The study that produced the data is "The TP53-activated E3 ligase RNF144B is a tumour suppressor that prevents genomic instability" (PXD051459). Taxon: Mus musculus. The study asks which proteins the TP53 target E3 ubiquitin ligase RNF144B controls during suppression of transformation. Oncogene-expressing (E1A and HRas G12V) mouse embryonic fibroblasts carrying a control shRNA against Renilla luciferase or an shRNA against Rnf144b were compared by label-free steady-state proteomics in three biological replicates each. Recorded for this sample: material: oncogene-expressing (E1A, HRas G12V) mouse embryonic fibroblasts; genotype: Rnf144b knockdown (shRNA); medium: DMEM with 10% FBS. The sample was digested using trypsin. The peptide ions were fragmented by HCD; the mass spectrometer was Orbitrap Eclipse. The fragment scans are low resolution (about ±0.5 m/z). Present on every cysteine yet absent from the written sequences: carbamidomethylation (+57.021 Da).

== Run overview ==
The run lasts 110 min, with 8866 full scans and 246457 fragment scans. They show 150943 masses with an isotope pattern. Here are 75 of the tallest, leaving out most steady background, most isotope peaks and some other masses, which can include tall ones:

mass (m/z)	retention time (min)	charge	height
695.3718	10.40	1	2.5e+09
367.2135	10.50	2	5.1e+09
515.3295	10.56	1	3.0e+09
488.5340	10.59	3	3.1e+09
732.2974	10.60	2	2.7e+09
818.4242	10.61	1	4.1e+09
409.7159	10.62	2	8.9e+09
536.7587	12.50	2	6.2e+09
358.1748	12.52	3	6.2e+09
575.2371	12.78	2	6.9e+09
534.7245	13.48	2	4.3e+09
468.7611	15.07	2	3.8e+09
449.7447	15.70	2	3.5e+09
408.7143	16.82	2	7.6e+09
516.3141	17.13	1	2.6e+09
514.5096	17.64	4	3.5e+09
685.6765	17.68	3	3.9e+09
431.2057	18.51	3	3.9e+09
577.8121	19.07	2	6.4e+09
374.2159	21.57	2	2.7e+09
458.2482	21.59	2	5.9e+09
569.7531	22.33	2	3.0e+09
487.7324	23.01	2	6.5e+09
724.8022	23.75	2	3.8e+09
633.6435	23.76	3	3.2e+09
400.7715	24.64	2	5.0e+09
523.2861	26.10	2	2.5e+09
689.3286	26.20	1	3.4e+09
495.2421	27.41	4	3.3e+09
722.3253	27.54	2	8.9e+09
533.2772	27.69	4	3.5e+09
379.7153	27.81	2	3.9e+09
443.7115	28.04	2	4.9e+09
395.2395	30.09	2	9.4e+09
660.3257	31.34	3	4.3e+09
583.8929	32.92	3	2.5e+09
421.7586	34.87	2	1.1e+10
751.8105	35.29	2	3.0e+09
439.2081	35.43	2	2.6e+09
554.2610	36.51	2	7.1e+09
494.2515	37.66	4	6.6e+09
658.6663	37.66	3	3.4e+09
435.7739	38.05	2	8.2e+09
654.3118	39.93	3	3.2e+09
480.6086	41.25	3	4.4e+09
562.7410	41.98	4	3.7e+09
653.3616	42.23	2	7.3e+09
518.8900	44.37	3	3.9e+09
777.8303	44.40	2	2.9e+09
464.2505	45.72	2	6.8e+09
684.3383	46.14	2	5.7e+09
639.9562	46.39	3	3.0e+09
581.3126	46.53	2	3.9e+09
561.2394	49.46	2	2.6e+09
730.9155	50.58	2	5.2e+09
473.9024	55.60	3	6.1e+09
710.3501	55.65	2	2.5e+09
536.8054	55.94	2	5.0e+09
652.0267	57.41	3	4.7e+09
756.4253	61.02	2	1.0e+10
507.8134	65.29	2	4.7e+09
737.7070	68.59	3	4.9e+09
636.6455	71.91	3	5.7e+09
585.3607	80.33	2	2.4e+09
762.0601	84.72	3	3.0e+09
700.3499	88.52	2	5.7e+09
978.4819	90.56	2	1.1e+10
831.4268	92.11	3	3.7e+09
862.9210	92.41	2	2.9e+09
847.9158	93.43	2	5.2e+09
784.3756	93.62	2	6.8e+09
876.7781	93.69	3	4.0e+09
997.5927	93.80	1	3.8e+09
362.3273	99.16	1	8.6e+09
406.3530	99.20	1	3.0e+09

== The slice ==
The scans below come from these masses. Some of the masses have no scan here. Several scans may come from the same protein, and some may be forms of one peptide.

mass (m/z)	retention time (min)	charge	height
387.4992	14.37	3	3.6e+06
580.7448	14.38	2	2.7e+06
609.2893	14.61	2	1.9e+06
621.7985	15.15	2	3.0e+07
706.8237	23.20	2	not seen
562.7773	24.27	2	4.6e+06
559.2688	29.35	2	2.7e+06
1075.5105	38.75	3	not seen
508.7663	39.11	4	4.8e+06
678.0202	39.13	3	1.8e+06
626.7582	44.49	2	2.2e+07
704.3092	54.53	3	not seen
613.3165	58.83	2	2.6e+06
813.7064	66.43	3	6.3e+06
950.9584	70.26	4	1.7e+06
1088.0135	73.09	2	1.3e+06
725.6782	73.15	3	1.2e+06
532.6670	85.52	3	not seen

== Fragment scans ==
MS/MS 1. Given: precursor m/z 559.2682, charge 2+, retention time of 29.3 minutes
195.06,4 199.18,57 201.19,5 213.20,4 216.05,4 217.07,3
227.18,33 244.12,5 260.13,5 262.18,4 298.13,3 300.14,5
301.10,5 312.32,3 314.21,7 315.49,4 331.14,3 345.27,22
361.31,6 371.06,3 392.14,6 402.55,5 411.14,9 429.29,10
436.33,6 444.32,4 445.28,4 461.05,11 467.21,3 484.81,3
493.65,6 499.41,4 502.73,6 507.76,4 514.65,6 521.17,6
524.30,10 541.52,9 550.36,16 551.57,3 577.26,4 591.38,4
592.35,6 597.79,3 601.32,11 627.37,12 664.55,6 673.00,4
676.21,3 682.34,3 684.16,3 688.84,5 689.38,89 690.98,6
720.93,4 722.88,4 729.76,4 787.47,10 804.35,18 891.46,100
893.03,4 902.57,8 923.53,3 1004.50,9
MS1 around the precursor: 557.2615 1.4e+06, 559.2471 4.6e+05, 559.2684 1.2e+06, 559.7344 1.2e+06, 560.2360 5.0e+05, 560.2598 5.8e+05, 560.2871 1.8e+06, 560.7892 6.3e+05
Call: LLSDPAEGCR [99%]
Protein: Dynein axonemal assembly factor 5 (Dnaaf5, B9EJR8)
Matched peaks: {"a2": 199.18, "b2": 227.18, "b3": 314.21, "y6^2+": 345.27, "y3": 392.14, "b4-18": 411.14, "b4": 429.29, "y9^2+": 502.73, "y4": 521.17, "prec-18^2+": 550.36, "y5": 592.35, "y6": 689.38, "y7": 804.35, "y8": 891.46, "y9": 1004.50}

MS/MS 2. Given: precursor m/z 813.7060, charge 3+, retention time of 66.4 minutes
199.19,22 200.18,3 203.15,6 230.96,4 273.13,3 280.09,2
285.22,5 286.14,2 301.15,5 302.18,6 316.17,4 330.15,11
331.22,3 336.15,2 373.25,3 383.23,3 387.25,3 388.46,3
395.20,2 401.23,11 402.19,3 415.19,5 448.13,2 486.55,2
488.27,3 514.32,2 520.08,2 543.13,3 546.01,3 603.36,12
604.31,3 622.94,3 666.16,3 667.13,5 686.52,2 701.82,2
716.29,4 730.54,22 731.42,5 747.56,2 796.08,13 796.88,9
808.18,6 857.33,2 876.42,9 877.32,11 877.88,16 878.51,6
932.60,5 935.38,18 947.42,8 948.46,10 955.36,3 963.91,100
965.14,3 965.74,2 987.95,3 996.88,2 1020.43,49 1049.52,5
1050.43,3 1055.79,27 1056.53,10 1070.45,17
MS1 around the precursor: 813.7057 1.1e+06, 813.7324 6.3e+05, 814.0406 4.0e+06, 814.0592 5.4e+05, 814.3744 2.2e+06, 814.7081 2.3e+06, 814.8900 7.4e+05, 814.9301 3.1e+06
Call: VVMALGDYMGASCHACIGGTNVR [99%]
Protein: Eukaryotic initiation factor 4A-I (Eif4a1, P60843)
Matched peaks: {"b2": 199.19, "b3": 330.15, "a4": 373.25, "b4-18": 383.23, "b4": 401.23, "b4 isotope": 402.19, "b5": 514.32, "y6": 603.36, "y6 isotope": 604.31, "y13^2+": 701.82, "y14^2+": 730.54, "y15^2+": 796.08, "y8": 876.42, "y16^2+": 877.32, "y17^2+": 935.38, "y9 or b18^2+": 947.42, "y19^2+": 1020.43, "y20^2+": 1055.79}

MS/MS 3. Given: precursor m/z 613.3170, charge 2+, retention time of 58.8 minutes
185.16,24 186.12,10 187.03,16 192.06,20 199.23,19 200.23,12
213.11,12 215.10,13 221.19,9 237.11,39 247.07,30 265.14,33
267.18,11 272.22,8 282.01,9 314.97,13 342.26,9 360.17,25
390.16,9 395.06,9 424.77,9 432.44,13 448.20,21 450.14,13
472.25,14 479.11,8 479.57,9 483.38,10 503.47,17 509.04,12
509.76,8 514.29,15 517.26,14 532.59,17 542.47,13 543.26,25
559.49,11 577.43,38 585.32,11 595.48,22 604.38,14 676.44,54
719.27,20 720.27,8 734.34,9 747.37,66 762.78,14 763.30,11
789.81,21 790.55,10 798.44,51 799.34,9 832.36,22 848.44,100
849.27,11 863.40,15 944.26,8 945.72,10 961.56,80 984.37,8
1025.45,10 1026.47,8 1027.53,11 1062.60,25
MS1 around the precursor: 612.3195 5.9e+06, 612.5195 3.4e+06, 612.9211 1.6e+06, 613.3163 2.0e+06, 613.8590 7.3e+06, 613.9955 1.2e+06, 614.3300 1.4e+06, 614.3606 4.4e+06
Call: YTLTAVELCR [99%]
Protein: Kinetochore-associated protein 1 (Kntc1, Q8C3Y4)
Matched peaks: {"a2": 237.11, "b2-18": 247.07, "b2": 265.14, "b3-18": 360.17, "y7^2+": 424.77, "y3": 448.20, "y4": 577.43, "prec-18^2+": 604.38, "y5": 676.44, "y6": 747.37, "y7": 848.44, "y7 isotope": 849.27, "y8": 961.56, "y9": 1062.60}

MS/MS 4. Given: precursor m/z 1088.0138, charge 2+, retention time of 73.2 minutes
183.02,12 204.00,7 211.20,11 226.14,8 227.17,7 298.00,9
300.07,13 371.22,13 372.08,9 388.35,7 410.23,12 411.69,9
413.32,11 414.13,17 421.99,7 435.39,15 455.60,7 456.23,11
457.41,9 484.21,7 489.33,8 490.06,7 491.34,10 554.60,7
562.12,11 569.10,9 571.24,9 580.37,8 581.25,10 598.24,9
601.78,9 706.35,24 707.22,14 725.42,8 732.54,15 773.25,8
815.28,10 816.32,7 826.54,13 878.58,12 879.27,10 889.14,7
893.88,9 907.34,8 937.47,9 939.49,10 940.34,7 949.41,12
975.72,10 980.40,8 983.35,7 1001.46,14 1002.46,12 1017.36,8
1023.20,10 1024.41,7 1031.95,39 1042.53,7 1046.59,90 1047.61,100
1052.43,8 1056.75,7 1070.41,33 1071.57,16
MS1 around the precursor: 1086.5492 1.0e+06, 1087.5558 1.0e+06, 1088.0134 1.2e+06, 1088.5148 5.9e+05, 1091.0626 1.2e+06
Call: LPSDASEDADQPAGDSAIFLR [99%]
Protein: Coiled-coil domain-containing protein 22 (Ccdc22, Q9JIG7)
Matched peaks: {"a2": 183.02, "b2": 211.20, "b3": 298.00, "b4": 413.32, "y3": 435.39, "a5": 456.23, "b5": 484.21, "b6": 571.24, "y6": 706.35, "y6 isotope": 707.22, "b8": 815.28, "b8 isotope": 816.32, "y8": 878.58, "y18^2+": 939.49, "y9": 949.41, "b10-18": 983.35, "b10": 1001.46, "y20^2+": 1031.95, "y10": 1046.59}

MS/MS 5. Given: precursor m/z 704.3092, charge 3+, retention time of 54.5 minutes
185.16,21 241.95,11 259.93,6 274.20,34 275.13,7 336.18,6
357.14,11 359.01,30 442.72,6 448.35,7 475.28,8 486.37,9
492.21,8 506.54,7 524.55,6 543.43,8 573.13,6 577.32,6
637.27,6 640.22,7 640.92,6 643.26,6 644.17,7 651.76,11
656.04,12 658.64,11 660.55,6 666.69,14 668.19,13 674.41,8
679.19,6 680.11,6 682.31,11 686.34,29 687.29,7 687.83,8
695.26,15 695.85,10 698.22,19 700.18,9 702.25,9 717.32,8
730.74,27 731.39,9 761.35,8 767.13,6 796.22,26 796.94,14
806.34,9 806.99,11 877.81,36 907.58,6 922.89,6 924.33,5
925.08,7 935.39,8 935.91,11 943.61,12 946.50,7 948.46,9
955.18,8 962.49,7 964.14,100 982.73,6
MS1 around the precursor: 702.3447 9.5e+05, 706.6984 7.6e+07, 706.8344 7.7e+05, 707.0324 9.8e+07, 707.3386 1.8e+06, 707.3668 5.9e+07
Against scan 2, this peptide measures about 328.19 Da lighter. Recurring here: that scan's y13^2+, y14^2+, y15^2+, y16^2+ and y17^2+.
Call: ALGDYMGASCHACIGGTN(deam)VR [95%]
Protein: Eukaryotic initiation factor 4A-I (Eif4a1, P60843)
Matched peaks: {"b2": 185.16, "y2": 274.20, "b4": 357.14, "y7^2+": 359.01, "a5": 492.21, "y10^2+": 543.43, "y12^2+": 666.69, "y13^2+": 702.25, "y7": 717.32, "y14^2+": 730.74, "b8-18": 761.35, "y15^2+": 796.22, "y16^2+": 877.81, "y17^2+": 935.39, "y9": 948.46, "y18^2+": 964.14}

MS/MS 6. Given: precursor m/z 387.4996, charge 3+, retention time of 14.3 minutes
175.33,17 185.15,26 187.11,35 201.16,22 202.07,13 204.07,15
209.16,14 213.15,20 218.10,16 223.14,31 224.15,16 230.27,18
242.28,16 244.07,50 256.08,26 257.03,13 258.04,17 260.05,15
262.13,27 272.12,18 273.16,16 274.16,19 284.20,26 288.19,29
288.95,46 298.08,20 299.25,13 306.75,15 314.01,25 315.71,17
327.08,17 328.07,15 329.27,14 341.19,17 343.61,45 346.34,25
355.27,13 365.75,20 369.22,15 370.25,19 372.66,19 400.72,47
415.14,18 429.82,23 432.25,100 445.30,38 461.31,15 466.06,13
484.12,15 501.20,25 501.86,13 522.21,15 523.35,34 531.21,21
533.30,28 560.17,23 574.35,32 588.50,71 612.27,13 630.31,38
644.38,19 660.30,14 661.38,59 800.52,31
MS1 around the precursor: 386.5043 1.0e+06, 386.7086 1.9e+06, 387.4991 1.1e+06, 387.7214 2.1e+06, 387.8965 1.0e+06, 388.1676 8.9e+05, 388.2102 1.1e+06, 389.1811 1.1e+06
Call: NDMGLECGHK [99%]
Protein: SH3 and PX domain-containing protein 2B (Sh3pxd2b, A2AAY5)
Matched peaks: {"y2": 284.20, "y5^2+": 315.71, "y3": 341.19, "y7^2+": 400.72, "y4": 501.20, "b5": 531.21, "y5": 630.31, "b6": 660.30, "y7": 800.52}

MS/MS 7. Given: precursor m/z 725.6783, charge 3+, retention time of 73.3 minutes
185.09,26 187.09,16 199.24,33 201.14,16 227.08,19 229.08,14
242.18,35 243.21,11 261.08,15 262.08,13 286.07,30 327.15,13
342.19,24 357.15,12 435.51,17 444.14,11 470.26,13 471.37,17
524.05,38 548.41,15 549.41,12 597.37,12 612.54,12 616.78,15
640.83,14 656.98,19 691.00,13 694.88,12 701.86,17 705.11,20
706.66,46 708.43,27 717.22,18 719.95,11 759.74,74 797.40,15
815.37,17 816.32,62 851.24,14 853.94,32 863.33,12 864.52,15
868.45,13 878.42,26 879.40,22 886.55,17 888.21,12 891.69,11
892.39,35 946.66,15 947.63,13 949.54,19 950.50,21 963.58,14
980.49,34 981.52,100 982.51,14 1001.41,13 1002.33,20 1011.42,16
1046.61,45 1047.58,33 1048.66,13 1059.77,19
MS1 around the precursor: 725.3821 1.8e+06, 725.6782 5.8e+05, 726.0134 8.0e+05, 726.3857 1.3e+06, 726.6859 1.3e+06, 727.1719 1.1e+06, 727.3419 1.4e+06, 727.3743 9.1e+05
The same neutral mass as scan 4, at another charge and at about the same time. Recurring here: that scan's b8, b10, y6, y8, y9 and y10.
Call: LPSDASEDADQPAGDSAIFLR [99%]
Protein: Coiled-coil domain-containing protein 22 (Ccdc22, Q9JIG7)
Matched peaks: {"y10^2+": 524.05, "y4": 548.41, "y6": 706.66, "prec-18^3+": 719.95, "b8-18": 797.40, "b8": 815.37, "b9-18": 868.45, "y8": 878.42, "b9": 886.55, "y9": 949.54, "b10": 1001.41, "y10": 1046.61, "y10 isotope": 1047.58}

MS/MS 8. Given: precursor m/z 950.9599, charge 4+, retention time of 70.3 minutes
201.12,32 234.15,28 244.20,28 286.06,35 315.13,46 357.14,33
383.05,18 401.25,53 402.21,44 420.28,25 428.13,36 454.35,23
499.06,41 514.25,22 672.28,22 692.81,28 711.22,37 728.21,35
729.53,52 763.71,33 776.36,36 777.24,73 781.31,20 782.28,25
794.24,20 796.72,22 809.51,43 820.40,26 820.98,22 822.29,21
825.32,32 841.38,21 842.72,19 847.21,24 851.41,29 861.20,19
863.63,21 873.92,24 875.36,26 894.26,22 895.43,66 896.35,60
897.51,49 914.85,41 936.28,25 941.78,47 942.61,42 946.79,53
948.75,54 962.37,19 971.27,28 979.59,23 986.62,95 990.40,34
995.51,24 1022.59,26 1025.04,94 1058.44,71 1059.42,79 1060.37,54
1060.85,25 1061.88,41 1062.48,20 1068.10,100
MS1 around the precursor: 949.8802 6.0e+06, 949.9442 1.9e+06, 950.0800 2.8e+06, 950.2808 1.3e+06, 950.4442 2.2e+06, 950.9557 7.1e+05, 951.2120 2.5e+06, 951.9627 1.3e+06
Call: LGDAAATENNTGPEAVGPSR(cit)PLPEAPHGAVDSGMLWSK [30%]; LGDAAATENN(deam)TGPEAVGPSRPLPEAPHGAVDSGMLWSK [30%]; LGDAAATEN(deam)NTGPEAVGPSRPLPEAPHGAVDSGMLWSK [25%]
These differ only in where the modification sits.
Protein: SH3 and PX domain-containing protein 2B (Sh3pxd2b, A2AAY5)
Matched peaks, assuming the first: {"y2": 234.15, "b3": 286.06, "b4": 357.14, "y3": 420.28, "b5": 428.13, "b6": 499.06, "y13^2+": 692.81, "y24^3+": 820.98, "y16^2+": 841.38, "y9": 1022.59, "y19^2+ or y30^3+": 1025.04, "b11": 1058.44, "b22^2+": 1060.85}

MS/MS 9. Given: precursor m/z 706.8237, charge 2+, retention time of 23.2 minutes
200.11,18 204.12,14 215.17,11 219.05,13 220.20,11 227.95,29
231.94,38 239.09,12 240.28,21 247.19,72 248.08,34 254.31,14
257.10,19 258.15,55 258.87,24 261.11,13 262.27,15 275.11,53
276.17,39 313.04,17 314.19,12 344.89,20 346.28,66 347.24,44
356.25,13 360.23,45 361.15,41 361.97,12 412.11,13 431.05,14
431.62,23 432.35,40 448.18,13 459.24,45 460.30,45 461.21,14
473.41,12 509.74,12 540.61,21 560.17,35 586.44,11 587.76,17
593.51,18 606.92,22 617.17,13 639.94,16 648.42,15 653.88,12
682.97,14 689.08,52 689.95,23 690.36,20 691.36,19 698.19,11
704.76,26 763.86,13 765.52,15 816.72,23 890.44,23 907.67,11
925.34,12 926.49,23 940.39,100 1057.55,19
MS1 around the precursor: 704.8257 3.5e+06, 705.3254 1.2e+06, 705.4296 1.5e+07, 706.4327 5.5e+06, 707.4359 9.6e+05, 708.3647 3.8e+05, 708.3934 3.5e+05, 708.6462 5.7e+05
Call: ACLQPSTDPHMR [85%]
Protein: Dynein axonemal assembly factor 5 (Dnaaf5, B9EJR8)
Matched peaks: {"a2": 204.12, "b2": 231.94, "b4": 473.41, "y8": 940.39}

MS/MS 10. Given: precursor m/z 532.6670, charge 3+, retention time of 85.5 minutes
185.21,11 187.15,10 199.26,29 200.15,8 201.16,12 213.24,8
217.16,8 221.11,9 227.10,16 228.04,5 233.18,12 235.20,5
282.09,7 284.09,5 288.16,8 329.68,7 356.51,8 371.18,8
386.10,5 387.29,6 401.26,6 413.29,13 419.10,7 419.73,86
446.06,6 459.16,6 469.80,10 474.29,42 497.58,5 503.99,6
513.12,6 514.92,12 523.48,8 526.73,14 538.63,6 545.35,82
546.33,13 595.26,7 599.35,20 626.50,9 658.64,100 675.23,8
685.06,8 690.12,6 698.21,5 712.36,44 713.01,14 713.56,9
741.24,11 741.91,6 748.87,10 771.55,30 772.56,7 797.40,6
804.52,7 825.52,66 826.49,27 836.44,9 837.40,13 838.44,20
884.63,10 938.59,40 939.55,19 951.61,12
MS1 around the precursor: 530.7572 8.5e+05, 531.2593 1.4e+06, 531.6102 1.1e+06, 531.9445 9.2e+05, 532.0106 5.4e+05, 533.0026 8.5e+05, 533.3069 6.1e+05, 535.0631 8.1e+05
Call: KAPSASGLLILASVIR [99%]
Protein: Dynein axonemal assembly factor 5 (Dnaaf5, B9EJR8)
Matched peaks: {"y2": 288.16, "y3": 387.29, "b9^2+": 413.29, "b10^2+": 469.80, "y4": 474.29, "y5": 545.35, "y5 isotope": 546.33, "b7": 599.35, "y6": 658.64, "b8": 712.36, "y7": 771.55, "y7 isotope": 772.56, "b9": 825.52, "b9 isotope": 826.49, "y8": 884.63, "b10": 938.59, "b10 isotope": 939.55}

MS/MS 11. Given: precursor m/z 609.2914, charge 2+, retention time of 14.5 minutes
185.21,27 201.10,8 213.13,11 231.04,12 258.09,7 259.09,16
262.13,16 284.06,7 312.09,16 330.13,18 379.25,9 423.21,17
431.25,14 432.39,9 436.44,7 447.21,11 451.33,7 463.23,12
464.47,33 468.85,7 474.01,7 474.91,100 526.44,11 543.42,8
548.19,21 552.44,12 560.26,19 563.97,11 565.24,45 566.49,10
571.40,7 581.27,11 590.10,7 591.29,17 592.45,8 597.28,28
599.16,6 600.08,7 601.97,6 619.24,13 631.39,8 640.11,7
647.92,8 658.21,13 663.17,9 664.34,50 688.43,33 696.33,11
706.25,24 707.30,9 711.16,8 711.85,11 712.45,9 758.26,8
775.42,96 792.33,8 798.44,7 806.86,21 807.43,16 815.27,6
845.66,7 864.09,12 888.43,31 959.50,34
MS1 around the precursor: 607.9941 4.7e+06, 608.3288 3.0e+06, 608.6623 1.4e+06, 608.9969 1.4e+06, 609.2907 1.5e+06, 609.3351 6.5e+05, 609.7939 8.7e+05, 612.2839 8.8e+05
Call: EEALSQEQQR [99%]
Protein: Huntingtin-interacting protein 1-related protein (Hip1r, Q9JKY5)
Matched peaks: {"a2": 231.04, "b2": 259.09, "b3-18": 312.09, "b3": 330.13, "y3": 431.25, "y4": 560.26, "b6": 658.21, "y5": 688.43, "y6": 775.42, "y7": 888.43, "y8": 959.50}

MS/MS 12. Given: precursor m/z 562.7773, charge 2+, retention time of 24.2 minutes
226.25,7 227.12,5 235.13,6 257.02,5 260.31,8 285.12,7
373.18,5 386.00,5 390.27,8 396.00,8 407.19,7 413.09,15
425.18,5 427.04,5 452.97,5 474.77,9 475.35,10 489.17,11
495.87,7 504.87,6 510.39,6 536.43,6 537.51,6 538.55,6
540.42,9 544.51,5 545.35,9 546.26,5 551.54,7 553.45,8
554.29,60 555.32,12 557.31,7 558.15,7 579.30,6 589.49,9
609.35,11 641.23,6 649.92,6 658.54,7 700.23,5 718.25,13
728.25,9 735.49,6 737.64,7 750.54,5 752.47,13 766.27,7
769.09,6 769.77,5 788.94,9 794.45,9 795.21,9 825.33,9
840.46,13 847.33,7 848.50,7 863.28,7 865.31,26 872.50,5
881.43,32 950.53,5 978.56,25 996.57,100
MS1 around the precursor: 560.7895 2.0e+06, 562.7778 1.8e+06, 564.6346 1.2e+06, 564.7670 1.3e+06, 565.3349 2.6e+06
Call: KDESEEFLK [99%]
Protein: Kinetochore-associated protein 1 (Kntc1, Q8C3Y4)
Matched peaks: {"b2-18": 226.25, "y2": 260.31, "b3": 373.18, "y3-17": 390.27, "y4": 536.43, "b5": 589.49, "b6-18": 700.23, "b6": 718.25, "y6-17": 735.49, "y6": 752.47, "b7-18": 847.33, "b7": 865.31, "y7": 881.43, "b8": 978.56, "y8": 996.57}

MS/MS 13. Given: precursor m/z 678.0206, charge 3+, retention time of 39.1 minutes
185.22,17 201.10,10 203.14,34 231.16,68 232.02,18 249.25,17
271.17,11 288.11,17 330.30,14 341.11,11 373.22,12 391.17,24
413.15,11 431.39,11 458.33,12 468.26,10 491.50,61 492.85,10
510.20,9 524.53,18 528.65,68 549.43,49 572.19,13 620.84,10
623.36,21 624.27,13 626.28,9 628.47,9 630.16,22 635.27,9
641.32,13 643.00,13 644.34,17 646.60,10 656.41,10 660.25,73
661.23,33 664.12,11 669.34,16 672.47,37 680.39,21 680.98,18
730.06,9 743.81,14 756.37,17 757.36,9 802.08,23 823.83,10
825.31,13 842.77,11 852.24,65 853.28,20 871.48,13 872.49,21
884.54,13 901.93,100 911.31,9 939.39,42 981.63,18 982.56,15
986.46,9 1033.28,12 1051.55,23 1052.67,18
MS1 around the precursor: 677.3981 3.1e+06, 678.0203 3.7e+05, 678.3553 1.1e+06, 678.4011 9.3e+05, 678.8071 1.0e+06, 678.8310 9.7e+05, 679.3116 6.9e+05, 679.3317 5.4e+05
Call: TEVTGDHIPTPQDLPQRK [99%]
Protein: cAMP-regulated phosphoprotein 19 (Arpp19, P56212)
Matched peaks: {"a2": 203.14, "b2": 231.16, "b3": 330.30, "y3": 431.39, "y8^2+": 491.50, "y5": 641.32, "prec-18^3+": 672.47, "y6": 756.37, "y6 isotope": 757.36, "y15^2+": 852.24, "y7": 884.54, "y16^2+": 901.93, "y8": 981.63, "b10": 1051.55, "b10 isotope": 1052.67}

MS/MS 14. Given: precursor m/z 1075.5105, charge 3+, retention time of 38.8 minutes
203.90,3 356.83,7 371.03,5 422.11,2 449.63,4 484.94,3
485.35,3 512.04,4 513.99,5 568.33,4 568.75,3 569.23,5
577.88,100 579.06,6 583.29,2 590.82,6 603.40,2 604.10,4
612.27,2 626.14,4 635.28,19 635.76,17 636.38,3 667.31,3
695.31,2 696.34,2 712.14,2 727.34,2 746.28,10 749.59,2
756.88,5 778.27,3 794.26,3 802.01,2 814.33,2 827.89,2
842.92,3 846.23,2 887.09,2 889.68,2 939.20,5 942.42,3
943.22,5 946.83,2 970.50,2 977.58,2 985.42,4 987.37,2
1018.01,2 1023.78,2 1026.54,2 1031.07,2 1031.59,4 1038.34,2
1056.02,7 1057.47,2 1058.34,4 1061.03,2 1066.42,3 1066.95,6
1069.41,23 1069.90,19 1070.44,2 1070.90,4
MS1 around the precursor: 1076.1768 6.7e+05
Call: RPQYSNPPVQGEVMEGADN(deam)QGAGEQGRPVR [80%]
Protein: Y-box-binding protein 1 (Ybx1, P62960), if the peptide is right
Matched peaks: {"y11^2+": 577.88, "y12^2+": 635.28, "b6": 746.28, "y17^2+": 887.09, "y10": 1026.54, "prec-18^3+": 1069.41}

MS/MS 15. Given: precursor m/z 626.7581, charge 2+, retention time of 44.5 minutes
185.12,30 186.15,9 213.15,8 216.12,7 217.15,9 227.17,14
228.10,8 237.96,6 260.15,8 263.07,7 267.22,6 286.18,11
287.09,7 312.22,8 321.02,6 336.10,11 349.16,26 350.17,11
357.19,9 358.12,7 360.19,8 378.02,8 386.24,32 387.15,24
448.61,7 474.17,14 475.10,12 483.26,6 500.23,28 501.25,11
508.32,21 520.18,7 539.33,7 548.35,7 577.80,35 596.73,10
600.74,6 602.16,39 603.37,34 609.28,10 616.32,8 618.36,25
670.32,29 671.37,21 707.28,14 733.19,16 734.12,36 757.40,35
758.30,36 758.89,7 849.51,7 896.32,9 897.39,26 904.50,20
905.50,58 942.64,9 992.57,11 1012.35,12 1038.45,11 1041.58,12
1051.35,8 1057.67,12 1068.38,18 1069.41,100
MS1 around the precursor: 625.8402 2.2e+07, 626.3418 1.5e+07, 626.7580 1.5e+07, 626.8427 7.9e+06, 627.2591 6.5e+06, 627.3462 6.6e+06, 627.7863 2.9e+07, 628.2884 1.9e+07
Compared with scan 5, the neutral mass is about 858.40 Da lighter. Recurring here: that scan's b2 and b4. Moved by the same mass, divided by the ion's charge: scan 5's y16^2+ to 448.61 (y8^2+ here).
Call: ALGDYMGASCHA [99%]
Protein: Eukaryotic initiation factor 4A-I (Eif4a1, P60843)
Matched peaks: {"b2": 185.12, "y2": 227.17, "b4": 357.19, "y3": 387.15, "y8^2+": 448.61, "y4": 474.17, "b5": 520.18, "y6": 602.16, "y7": 733.19, "y8": 896.32, "y10": 1068.38}

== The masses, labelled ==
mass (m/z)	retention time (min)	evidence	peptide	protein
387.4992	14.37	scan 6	NDMGLECGHK	Sh3pxd2b
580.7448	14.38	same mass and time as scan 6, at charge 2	NDMGLECGHK	Sh3pxd2b
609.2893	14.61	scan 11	EEALSQEQQR	Hip1r
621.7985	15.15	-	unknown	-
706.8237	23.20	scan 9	ACLQPSTDPHMR	Dnaaf5
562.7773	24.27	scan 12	KDESEEFLK	Kntc1
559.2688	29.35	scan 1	LLSDPAEGCR	Dnaaf5
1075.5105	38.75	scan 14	RPQYSNPPVQGEVMEGADN(deam)QGAGEQGRPVR (uncertain)	Ybx1, if the peptide is right
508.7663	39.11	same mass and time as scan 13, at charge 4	TEVTGDHIPTPQDLPQRK	Arpp19
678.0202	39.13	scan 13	TEVTGDHIPTPQDLPQRK	Arpp19
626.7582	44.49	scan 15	ALGDYMGASCHA	Eif4a1
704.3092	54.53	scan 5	ALGDYMGASCHACIGGTN(deam)VR	Eif4a1
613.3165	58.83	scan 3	YTLTAVELCR	Kntc1
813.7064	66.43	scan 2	VVMALGDYMGASCHACIGGTNVR	Eif4a1
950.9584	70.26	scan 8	LGDAAATENNTGPEAVGPSR(cit)PLPEAPHGAVDSGMLWSK (site uncertain)	Sh3pxd2b
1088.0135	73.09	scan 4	LPSDASEDADQPAGDSAIFLR	Ccdc22
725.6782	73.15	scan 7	LPSDASEDADQPAGDSAIFLR	Ccdc22
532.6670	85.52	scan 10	KAPSASGLLILASVIR	Dnaaf5

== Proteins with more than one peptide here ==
- Scans 1, 9 and 10: 3 peptides of Dynein axonemal assembly factor 5 (Dnaaf5, B9EJR8). These scans cover residues 82-91, 444-459 and 609-620 of its 853 residues.
- Scans 2, 5 and 15: 3 peptides of Eukaryotic initiation factor 4A-I (Eif4a1, P60843). These scans cover residues 119-141 of its 406 residues.
- Scans 3 and 12: 2 peptides of Kinetochore-associated protein 1 (Kntc1, Q8C3Y4). These scans cover residues 977-985 and 1157-1166 of its 2207 residues.
- Scans 6 and 8: 2 peptides of SH3 and PX domain-containing protein 2B (Sh3pxd2b, A2AAY5). These scans cover residues 449-486 and 589-598 of its 908 residues.